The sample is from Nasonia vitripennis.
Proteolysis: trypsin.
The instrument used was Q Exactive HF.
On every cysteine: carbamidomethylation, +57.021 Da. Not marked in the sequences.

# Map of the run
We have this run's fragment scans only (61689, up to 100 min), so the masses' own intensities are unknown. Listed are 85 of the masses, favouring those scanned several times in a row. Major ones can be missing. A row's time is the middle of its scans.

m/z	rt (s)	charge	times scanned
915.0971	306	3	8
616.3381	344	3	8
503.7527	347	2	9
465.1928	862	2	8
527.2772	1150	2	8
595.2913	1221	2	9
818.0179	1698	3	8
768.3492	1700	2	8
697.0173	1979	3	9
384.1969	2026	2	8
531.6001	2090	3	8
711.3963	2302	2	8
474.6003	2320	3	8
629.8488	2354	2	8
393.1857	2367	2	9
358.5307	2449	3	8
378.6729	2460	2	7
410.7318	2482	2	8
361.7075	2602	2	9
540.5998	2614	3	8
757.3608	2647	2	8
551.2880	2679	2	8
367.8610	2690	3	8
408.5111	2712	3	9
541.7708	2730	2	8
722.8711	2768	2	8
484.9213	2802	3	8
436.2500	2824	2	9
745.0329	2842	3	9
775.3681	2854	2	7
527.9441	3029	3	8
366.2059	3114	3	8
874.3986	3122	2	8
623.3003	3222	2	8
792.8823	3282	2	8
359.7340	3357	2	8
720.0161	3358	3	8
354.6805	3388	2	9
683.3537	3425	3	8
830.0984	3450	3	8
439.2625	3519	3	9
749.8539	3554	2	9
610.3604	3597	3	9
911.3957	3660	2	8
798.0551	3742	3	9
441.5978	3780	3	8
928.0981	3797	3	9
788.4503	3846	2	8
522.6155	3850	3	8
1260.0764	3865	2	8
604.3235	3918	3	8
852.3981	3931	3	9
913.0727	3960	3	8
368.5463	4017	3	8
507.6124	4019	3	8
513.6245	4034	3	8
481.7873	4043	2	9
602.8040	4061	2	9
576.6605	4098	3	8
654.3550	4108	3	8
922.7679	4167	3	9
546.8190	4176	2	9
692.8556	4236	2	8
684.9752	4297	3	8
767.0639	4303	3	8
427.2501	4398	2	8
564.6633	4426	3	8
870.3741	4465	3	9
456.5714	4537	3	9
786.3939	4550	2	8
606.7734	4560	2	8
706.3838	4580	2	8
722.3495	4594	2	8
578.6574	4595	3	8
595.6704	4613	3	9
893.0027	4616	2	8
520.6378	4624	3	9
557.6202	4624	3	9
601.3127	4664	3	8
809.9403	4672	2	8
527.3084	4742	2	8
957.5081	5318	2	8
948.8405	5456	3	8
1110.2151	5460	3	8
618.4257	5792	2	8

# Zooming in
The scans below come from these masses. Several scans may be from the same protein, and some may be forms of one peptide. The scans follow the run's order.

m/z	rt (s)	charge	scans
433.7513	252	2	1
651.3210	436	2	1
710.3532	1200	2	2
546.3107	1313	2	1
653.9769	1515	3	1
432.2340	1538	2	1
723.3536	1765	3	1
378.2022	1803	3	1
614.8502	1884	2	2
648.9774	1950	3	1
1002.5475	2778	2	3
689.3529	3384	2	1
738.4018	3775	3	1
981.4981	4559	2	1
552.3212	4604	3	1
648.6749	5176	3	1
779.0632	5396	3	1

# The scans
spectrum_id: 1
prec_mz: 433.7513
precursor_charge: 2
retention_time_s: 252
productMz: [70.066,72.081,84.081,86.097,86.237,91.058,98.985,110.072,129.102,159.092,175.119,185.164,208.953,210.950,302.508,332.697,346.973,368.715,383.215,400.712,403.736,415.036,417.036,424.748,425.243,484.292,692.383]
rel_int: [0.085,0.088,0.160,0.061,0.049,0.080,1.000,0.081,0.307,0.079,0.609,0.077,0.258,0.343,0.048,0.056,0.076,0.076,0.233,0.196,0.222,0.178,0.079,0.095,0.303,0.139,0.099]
Fragment assignments:
175.119  y1
425.243  parent-NH3++
383.215  y3
84.081  K-NH3 immonium
484.292  b4
692.383  b6
424.748  parent-H2O++
110.072  H immonium
86.097  L/I immonium
Peptide matches: {"KLNQHAR": "25%"}

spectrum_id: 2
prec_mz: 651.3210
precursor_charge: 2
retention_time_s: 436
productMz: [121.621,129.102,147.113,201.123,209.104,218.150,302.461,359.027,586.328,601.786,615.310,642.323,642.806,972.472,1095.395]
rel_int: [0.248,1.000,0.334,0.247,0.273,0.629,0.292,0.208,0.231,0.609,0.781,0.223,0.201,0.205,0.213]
Fragment assignments:
129.102  y1-H2O
615.310  y6
218.150  y2
601.786  y11++
147.113  y1
201.123  b2
972.472  y9
642.806  parent-NH3++
Peptide matches: {"VTENDKPNADAK": "99%"}

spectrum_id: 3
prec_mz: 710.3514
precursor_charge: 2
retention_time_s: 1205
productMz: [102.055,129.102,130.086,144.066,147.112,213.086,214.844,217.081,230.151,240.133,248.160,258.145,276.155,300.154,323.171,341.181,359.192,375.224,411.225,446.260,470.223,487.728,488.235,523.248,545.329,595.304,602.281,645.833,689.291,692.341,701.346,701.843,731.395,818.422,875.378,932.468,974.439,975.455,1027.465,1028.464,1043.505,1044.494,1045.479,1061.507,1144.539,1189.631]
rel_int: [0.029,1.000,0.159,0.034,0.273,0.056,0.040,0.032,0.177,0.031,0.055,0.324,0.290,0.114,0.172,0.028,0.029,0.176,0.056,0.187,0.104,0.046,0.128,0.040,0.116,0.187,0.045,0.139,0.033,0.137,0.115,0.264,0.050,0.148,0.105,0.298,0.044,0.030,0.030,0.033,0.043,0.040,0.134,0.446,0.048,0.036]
Fragment assignments:
129.102  y1-H2O
1061.507  y10
258.145  y2-H2O
932.468  y9
276.155  y2
147.112  y1
701.843  parent-NH3++
446.260  y4
595.304  y11++
230.151  int(TK)
375.224  y3
130.086  y1-NH3
818.422  y8
645.833  y12++
1045.479  b10
488.235  b4
545.329  y5
701.346  parent-H2O++
300.154  int(EVA)
875.378  b8
470.223  b4-H2O
213.086  b2-H2O
731.395  y7
1144.539  b11
487.728  b9++
602.281  b5
974.439  b9
1043.505  y10-H2O
1044.494  y10-NH3
523.248  b10++
1028.464  b10-NH3
1027.465  b10-H2O
102.055  a1
359.192  b3
341.181  b3-H2O
Peptide matches: {"(+42.01)-STKENSGEVAVEK": "99%"}

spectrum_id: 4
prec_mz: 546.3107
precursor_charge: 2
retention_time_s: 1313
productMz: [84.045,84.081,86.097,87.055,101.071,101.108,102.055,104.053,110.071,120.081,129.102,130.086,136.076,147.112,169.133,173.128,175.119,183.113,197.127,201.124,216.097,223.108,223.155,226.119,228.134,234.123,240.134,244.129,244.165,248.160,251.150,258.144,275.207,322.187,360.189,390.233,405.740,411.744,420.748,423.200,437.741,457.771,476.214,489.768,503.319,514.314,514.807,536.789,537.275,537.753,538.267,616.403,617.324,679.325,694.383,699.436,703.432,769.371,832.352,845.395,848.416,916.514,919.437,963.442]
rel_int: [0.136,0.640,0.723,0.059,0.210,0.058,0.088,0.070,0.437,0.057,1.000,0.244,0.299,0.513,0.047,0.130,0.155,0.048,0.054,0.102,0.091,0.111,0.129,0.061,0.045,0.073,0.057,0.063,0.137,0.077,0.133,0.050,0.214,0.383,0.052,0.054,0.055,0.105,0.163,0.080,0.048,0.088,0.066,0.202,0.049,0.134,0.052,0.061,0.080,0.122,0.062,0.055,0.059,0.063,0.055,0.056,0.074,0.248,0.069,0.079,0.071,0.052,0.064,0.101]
Fragment assignments:
129.102  y1-H2O
86.097  L/I immonium
84.081  K-NH3 immonium
147.112  y1
130.086  y1-NH3
275.207  y2
101.071  Q immonium
489.768  y8++
84.045  Q-NH3 immonium
173.128  a2
201.124  b2
457.771  y8-CH4SO++
104.053  M immonium
476.214  b4
101.108  K immonium
699.436  y6-CH4SO
616.403  y5
390.233  y3
503.319  y4
437.741  y7-NH3++
183.113  b2-H2O
Peptide matches: {"LSQM(+15.99)ILDKK": "99%"}

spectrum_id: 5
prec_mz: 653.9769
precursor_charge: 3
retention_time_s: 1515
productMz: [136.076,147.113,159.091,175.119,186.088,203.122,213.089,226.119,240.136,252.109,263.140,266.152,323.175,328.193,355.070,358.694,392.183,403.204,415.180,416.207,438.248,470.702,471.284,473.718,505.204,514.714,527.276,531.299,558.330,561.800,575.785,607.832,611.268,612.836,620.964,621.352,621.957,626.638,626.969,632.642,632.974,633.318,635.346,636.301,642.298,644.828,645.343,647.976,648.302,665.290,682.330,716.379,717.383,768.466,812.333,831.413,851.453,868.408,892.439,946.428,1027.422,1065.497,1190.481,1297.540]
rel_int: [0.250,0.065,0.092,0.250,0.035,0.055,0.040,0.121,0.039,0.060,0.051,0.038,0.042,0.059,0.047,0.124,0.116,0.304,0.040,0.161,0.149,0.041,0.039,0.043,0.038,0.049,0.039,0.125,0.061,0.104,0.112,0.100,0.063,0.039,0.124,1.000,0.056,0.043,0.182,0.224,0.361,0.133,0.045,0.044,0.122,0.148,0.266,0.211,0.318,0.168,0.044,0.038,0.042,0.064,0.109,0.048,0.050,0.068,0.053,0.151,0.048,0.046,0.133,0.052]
Fragment assignments:
632.974  parent-CH4SO+++ M+1
648.302  parent-NH3+++
403.204  y4
645.343  y6
175.119  y1
632.642  parent-CH4SO+++
647.976  parent-H2O+++
416.207  y8++
946.428  y9
438.248  b4-NH3
531.299  y5
358.694  y7++
159.091  W immonium
868.408  b7-NH3
831.413  y8
682.330  b6-NH3
473.718  y9++
323.175  y6++
266.152  y5++
716.379  y7
186.088  b2
Peptide matches: {"QGIRPM(+15.99)WEDDANKNGGR": "99%"}

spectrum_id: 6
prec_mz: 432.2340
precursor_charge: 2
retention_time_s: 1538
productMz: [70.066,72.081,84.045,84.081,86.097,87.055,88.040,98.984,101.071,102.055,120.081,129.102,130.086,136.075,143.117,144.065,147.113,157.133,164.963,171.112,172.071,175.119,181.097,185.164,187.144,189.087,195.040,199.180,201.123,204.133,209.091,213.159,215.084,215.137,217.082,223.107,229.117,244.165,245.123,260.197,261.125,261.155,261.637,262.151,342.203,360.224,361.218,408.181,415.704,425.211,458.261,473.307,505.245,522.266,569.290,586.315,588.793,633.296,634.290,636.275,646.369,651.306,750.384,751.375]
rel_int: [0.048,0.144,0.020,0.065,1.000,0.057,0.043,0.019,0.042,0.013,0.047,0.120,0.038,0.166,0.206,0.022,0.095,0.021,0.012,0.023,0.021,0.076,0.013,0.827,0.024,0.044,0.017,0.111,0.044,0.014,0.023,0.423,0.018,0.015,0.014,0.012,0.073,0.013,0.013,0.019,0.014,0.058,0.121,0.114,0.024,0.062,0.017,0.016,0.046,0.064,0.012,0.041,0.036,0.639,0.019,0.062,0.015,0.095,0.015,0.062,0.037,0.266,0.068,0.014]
Fragment assignments:
86.097  L/I immonium
185.164  a2
522.266  y4
213.159  b2
651.306  y5
136.075  Y immonium
72.081  V immonium
261.637  y4++
262.151  y2
633.296  y5-H2O
175.119  y1
229.117  int(VE)
750.384  y6
425.211  y3
70.066  P immonium
201.123  int(VE-CO)
342.203  b3
84.045  E-H2O immonium
261.125  int(PY)
245.123  y2-NH3
102.055  E immonium
Peptide matches: {"IVEPYSR": "98%"}

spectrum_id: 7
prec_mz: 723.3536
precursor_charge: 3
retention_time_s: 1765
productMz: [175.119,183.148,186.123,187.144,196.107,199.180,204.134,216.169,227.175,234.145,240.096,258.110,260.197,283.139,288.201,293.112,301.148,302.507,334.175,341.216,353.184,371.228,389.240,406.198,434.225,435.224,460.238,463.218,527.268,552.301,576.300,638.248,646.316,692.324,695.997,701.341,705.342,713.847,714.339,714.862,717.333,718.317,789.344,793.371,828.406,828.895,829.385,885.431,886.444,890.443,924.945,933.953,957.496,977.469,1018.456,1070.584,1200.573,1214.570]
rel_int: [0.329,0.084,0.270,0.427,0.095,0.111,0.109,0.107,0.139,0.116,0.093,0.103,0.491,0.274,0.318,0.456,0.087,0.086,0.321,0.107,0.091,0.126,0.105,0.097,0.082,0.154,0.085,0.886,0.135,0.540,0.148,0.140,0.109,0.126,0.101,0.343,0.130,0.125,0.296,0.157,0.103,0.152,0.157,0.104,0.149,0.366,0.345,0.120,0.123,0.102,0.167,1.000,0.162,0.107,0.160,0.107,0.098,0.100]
Fragment assignments: none
Peptide matches: no peptide assigned

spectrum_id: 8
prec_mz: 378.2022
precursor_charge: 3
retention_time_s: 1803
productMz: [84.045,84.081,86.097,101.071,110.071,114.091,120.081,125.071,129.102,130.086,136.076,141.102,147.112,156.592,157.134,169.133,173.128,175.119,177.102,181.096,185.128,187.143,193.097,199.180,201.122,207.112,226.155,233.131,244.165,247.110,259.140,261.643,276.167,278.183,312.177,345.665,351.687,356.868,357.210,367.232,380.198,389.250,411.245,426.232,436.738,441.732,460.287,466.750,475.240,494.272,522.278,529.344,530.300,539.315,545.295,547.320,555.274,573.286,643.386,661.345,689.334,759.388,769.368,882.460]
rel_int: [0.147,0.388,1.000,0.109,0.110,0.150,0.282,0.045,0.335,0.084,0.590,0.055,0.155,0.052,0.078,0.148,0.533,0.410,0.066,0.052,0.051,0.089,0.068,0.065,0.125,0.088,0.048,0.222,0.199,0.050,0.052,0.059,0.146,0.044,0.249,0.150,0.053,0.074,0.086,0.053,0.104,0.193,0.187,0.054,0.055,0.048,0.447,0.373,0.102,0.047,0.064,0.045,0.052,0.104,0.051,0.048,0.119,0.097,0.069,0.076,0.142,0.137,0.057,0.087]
Fragment assignments:
86.097  L/I immonium
136.076  Y immonium
175.119  y1
312.177  y2
233.131  a2
411.245  y3
84.045  Q-NH3 immonium
759.388  y6
110.071  H immonium
101.071  Q immonium
380.198  y6++
356.868  parent-CH4SO+++
522.278  y4-NH3
261.643  y4-NH3++
436.738  y7++
367.232  b4-CH4SO
351.687  y5++
530.300  b5-CH4SO
156.592  y2++
Peptide matches: {"M(+15.99)IIGYQVHR": "99%"}
Probable second peptide in the scan: KLDDTVAITR (3+), giving y2 276.167, b3 357.210, y3 389.250, y4 460.287, b5 573.286

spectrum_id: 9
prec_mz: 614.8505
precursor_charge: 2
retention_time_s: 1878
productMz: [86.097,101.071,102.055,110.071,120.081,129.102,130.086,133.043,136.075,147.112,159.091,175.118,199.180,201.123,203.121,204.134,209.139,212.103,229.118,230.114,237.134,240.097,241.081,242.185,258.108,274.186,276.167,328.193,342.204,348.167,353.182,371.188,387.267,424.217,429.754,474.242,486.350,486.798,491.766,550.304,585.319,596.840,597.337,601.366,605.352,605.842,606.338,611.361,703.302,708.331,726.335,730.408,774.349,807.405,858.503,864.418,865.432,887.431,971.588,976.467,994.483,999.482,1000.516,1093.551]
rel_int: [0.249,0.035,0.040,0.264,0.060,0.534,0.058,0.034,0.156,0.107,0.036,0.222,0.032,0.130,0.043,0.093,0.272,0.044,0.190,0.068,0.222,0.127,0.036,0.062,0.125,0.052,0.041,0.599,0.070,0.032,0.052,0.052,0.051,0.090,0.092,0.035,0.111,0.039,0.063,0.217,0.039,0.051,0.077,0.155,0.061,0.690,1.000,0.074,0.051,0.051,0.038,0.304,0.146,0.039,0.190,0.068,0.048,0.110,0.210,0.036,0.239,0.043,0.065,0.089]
Fragment assignments:
606.338  parent-NH3++
605.842  parent-H2O++
730.408  y6
86.097  L/I immonium
175.118  y1
971.588  y8
858.503  y7
601.366  y5
240.097  b2-H2O
258.108  b2
429.754  y7++
230.114  a2
242.185  int(LK)
353.182  b3-H2O
274.186  y2
371.188  b3
387.267  y3
102.055  E immonium
726.335  b6-NH3
241.081  b2-NH3
101.071  a1
Peptide matches: {"QELKEDVIVR": "99%"}
Probable second peptide in the scan: HVELDNVGYGK (2+), giving y1 147.112, y2 204.134, b2 237.134, y4 424.217, b6 708.331, b8 864.418, y9 994.483, y10 1093.551

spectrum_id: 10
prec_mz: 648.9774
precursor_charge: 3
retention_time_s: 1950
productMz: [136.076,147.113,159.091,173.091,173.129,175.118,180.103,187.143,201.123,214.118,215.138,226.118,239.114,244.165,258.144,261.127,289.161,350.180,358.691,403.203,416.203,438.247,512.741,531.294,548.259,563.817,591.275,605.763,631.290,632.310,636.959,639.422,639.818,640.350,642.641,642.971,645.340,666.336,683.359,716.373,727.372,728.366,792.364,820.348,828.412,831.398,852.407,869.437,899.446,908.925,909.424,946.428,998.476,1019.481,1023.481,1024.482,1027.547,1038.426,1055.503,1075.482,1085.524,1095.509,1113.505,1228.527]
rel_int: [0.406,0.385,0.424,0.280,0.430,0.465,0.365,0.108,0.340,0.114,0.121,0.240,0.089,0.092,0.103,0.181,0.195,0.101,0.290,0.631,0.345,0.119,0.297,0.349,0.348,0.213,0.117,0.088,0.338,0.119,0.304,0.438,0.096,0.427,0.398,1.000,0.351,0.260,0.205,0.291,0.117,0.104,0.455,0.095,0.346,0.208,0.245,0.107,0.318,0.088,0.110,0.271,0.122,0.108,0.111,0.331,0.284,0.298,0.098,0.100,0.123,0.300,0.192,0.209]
Fragment assignments:
642.971  parent-NH3+++
403.203  y4
175.118  y1
159.091  W immonium
642.641  parent-H2O+++
645.340  y6
531.294  y5
548.259  b9-H2O++
416.203  y8++
1095.509  b9-H2O
716.373  y7
358.691  y7++
946.428  y9
666.336  b6-NH3
852.407  b7-NH3
1228.527  b10
831.398  y8
683.359  b6
289.161  y3
1113.505  b9
998.476  b8
438.247  b4-NH3
869.437  b7
350.180  y7-NH3++
1075.482  y10
605.763  b10-H2O++
Peptide matches: {"QGIRPMWEDDANKNGGR picked at isotope +1": "99%"}

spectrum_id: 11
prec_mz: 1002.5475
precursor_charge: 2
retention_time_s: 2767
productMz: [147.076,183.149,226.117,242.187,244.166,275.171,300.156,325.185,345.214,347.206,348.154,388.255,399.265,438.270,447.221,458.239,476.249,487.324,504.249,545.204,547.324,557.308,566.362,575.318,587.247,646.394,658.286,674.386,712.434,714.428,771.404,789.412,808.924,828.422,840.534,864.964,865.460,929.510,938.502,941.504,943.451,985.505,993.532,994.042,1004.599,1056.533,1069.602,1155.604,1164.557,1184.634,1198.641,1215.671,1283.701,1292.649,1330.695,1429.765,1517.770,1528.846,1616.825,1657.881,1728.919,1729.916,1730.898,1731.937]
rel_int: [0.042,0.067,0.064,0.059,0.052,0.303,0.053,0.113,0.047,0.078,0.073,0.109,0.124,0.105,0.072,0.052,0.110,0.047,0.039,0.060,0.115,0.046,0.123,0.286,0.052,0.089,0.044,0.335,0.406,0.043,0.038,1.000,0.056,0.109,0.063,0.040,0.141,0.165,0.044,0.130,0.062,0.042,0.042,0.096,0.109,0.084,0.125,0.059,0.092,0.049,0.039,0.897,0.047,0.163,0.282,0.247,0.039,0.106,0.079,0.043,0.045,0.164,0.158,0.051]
Fragment assignments: none
Peptide matches: no peptide assigned

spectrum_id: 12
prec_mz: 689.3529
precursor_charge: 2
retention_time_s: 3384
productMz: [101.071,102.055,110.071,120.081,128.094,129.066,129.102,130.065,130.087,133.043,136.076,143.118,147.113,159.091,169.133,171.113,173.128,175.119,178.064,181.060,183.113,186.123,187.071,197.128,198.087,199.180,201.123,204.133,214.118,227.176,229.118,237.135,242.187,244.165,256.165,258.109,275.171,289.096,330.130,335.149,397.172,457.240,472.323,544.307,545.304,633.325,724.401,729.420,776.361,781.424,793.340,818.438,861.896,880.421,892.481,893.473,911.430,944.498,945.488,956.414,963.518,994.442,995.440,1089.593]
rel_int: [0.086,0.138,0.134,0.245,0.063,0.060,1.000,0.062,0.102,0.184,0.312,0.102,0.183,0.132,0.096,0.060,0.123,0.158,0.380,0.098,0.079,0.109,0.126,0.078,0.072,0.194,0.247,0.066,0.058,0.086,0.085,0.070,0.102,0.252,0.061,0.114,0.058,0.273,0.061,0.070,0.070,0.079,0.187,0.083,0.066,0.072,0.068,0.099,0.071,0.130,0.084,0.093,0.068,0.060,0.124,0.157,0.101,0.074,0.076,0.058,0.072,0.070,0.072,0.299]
Fragment assignments:
129.102  y1-H2O
136.076  Y immonium
244.165  y2
201.123  a2
147.113  y1
102.055  a1
892.481  y8
258.109  int(GEA)
130.087  y1-NH3
729.420  y7
229.118  b2
963.518  y9
397.172  b4-H2O
Peptide matches: {"EVGEAYGILSDPK": "90%"}

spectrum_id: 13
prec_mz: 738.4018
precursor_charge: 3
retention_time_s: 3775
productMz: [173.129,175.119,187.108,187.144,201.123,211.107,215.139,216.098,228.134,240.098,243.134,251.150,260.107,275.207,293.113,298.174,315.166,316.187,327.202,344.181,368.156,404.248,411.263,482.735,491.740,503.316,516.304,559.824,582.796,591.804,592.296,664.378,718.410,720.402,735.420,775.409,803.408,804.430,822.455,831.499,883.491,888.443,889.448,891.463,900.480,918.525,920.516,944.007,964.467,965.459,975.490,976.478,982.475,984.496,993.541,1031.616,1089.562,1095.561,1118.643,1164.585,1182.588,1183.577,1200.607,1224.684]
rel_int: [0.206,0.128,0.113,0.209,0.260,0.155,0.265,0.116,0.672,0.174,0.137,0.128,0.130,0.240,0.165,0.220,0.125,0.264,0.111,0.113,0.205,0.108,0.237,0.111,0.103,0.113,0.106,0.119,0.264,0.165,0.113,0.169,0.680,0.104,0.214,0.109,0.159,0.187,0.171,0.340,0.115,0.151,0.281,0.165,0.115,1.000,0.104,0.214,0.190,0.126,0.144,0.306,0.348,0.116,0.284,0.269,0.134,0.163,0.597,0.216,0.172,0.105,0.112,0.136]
Fragment assignments:
918.525  y8
718.410  y6
228.134  b2
1118.643  y10
982.475  b9
831.499  y7
993.541  y18++
1031.616  y9
316.187  y5++
582.796  b11-H2O++
201.123  int(IS)
275.207  y2
1164.585  b11-H2O
735.420  b7
944.007  y17++
173.129  int(IS-CO)
964.467  b9-H2O
804.430  b8-H2O
1182.588  b11
822.455  b8
664.378  b6
591.804  b11++
1095.561  b10
211.107  b2-NH3
251.150  int(HI)
965.459  b9-NH3
315.166  int(QVS)
559.824  y10++
216.098  int(SQ)
900.480  y16++
503.316  y4
187.108  int(VS)
482.735  b9-H2O++
327.202  b3
775.409  y14++
404.248  y3
516.304  y9++
491.740  b9++
Peptide matches: {"VQVSHIASCISLSISQVEKK": "99%"}

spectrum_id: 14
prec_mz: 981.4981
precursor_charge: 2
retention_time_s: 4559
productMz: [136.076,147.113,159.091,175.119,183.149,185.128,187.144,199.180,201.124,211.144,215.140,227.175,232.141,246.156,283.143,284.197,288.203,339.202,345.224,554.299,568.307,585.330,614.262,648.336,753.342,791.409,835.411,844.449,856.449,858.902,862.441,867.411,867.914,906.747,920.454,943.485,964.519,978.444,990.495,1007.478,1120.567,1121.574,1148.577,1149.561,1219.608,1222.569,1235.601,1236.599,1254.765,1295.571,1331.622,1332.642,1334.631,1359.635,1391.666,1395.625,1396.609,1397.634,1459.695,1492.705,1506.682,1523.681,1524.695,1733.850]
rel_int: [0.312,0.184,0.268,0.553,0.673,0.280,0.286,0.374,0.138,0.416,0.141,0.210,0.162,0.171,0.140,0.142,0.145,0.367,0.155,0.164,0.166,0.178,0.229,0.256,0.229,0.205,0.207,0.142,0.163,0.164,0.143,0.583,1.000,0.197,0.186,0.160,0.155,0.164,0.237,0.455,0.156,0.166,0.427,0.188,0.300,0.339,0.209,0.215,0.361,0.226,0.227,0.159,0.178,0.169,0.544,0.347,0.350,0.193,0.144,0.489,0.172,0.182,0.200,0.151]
Fragment assignments:
175.119  y1
1391.666  y14
1492.705  y15
1148.577  y11
1219.608  y12
185.128  b2
159.091  W immonium
990.495  y9
791.409  y7
1334.631  y13
232.141  y2
345.224  y3
862.441  y8
284.197  b3
Peptide matches: {"IAVWTGDAGTQASVMEIGR": "90%"}
Probable second peptide in the scan: LIPIQCDLSNEM(+15.99)EIIR (2+), giving b2 227.175, y2 288.203, y7 920.454, y8 1007.478, y9 1120.567, y11 1395.625, y12 1523.681

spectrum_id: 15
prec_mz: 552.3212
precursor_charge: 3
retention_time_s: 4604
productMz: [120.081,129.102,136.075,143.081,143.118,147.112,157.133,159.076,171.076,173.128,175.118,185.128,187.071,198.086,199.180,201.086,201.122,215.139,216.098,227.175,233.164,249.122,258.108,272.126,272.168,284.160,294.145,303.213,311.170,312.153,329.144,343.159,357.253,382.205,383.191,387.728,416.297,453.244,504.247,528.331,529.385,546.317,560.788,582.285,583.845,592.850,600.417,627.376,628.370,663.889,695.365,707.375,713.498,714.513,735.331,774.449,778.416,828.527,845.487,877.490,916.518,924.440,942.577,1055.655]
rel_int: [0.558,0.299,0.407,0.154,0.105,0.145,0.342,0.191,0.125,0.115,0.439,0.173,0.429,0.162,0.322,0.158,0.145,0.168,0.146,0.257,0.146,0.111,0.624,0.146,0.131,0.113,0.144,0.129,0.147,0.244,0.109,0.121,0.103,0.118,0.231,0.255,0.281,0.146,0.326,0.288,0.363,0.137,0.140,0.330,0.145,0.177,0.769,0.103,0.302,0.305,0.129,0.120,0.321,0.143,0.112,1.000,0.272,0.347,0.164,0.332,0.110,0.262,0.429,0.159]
Fragment assignments:
600.417  y5
175.118  y1
942.577  y8
529.385  y4
828.527  y7
157.133  int(IA-CO)
582.285  b6-H2O
199.180  int(IL-CO)
713.498  y6
663.889  y12++
628.370  y11++
528.331  y9++
416.297  y3
924.440  b9-H2O
227.175  int(IL)
312.153  b3-NH3
383.191  b4-NH3
592.850  y10++
185.128  int(IA)
198.086  b2-H2O
1055.655  y9
201.086  int(AE)
143.081  int(AA)
311.170  b3-H2O
216.098  b2
272.126  int(AAE)
453.244  b5-H2O
583.845  y10-H2O++
201.122  int(SI)
546.317  parent-H2O+++
303.213  y2
695.365  b7-H2O
343.159  int(LND)
382.205  b4-H2O
173.128  int(SI-CO)
357.253  y6++
Peptide matches: {"QSIAAELNDLAILKR": "99%"}

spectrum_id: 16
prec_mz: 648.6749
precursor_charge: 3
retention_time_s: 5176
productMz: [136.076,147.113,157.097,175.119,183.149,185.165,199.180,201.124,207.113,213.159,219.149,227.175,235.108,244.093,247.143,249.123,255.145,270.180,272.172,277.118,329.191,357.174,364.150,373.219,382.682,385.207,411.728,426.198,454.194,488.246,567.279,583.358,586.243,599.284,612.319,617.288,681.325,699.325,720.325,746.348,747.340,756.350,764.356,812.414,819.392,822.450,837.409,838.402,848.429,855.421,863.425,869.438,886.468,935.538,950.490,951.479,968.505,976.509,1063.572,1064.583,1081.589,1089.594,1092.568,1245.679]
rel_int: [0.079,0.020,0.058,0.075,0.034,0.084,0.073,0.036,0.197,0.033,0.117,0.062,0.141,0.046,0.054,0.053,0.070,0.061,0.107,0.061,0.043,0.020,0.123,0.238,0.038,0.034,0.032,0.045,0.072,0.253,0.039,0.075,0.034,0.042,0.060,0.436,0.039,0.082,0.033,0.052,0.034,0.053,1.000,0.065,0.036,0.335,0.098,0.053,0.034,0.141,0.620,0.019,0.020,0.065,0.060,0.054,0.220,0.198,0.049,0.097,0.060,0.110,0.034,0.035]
Fragment assignments:
764.356  y6
863.425  y7
617.288  y5
488.246  y4
373.219  y3
968.505  b10
976.509  y8
855.421  b9
219.149  int(VF-CO)
1089.594  y9
272.172  y2
837.409  b9-H2O
185.165  int(VL-CO)
699.325  b7
175.119  y1
199.180  int(LI-CO)
255.145  y2-NH3
227.175  int(LI)
270.180  b3
277.118  int(FE)
1081.589  b11
950.490  b10-H2O
157.097  b2
247.143  int(VF)
951.479  b10-NH3
756.350  b8
249.123  int(FE-CO)
746.348  y6-H2O
1063.572  b11-H2O
244.093  int(DQ)
599.284  y5-H2O
681.325  b7-H2O
382.682  y6++
1245.679  y11
385.207  b4
213.159  int(VL)
357.174  int(LDQ)
Peptide matches: {"GVLDQGEGVLIVFEDTPR": "99%"}

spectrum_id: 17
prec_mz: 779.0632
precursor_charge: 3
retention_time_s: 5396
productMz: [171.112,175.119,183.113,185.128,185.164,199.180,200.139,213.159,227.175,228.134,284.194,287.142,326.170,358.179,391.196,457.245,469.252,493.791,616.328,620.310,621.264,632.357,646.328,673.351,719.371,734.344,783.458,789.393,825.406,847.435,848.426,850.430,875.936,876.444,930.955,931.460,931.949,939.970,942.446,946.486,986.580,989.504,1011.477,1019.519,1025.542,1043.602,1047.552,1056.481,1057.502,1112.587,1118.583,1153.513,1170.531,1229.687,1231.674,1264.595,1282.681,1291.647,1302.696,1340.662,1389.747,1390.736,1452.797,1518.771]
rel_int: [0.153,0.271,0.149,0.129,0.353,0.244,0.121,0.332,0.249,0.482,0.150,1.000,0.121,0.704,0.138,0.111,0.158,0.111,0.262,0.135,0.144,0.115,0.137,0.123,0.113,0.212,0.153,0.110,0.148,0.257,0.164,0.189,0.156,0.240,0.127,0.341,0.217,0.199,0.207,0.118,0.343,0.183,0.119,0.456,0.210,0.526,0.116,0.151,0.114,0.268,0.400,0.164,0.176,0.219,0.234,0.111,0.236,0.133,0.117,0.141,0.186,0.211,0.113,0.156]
Fragment assignments:
287.142  b2
358.179  b3
1019.519  y8
1118.583  y9
931.460  y16-NH3++
616.328  y10++
876.444  y15++ M+1
1231.674  y10
939.970  y16++
1389.747  y12
989.504  y17++
1518.771  y13
875.936  y15++
284.194  int(LAV)
825.406  y14++
930.955  y16-H2O++
1302.696  y11
632.357  y5
457.245  b4
Peptide matches: {"(+42.01)-MLAVQTMESAIVCQVEVEKK": "99%"}
Probable second peptide in the scan: LNYFTEDIGLNNYYFFFR (3+), giving y1 175.119, b2 228.134, b3 391.196, y3 469.252, y6 942.446, y8 1170.531

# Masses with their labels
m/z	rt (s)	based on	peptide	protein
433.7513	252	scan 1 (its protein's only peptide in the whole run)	KLNQHAR (only a guess)	U3 small nucleolar ribonucleoprotein protein MPP10 (A0A7M7G6E6), if the peptide is right (rests on one peptide)
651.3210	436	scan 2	VTENDKPNADAK	Uncharacterized protein (A0A7M7GIU8)
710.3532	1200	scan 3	(+42.01)-STKENSGEVAVEK	Uncharacterized protein (A0A7M7GIU8)
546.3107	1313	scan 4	LSQM(+15.99)ILDKK	PCI domain-containing protein (A0A7M6UV03)
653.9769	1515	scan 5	QGIRPM(+15.99)WEDDANKNGGR	eIF-4F 25 kDa subunit (A0A7M7T744)
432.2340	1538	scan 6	IVEPYSR	PCI domain-containing protein (A0A7M6UV03)
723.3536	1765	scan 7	unlabelled	-
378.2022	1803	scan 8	M(+15.99)IIGYQVHR	eIF-4F 25 kDa subunit (A0A7M7T744)
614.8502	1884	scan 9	QELKEDVIVR	PCI domain-containing protein (A0A7M6UV03)
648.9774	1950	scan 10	QGIRPMWEDDANKNGGR picked at isotope +1	eIF-4F 25 kDa subunit (A0A7M7T744)
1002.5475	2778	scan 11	unlabelled	-
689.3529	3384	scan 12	EVGEAYGILSDPK	J domain-containing protein (A0A7M7G3X3)
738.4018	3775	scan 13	VQVSHIASCISLSISQVEKK	PCI domain-containing protein (A0A7M6UV03)
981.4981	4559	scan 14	IAVWTGDAGTQASVMEIGR	eIF-4F 25 kDa subunit (A0A7M7T744)
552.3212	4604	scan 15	QSIAAELNDLAILKR	J domain-containing protein (A0A7M7G3X3)
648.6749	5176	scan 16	GVLDQGEGVLIVFEDTPR	PCI domain-containing protein (A0A7M6UV03)
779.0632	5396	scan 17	(+42.01)-MLAVQTMESAIVCQVEVEKK	eIF-4F 25 kDa subunit (A0A7M7T744)

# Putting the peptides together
- Scans 2 and 3: 2 peptides of Uncharacterized protein (100679147, A0A7M7GIU8). These scans cover residues 2-26 of its 115 residues.
- Scans 4, 6, 9, 13 and 16: 5 peptides of PCI domain-containing protein (A0A7M6UV03). These scans cover residues 312-321, 339-374 and 377-394 of its 423 residues.
- Scans 5, 8, 10, 14 and 17: 4 peptides of eIF-4F 25 kDa subunit (A0A7M7T744). These scans cover residues 1-20, 97-113, 164-182 and 194-202 of its 218 residues.
- Scans 12 and 15: 2 peptides of J domain-containing protein (100118437, A0A7M7G3X3). These scans cover residues 130-144 and 430-442 of its 490 residues.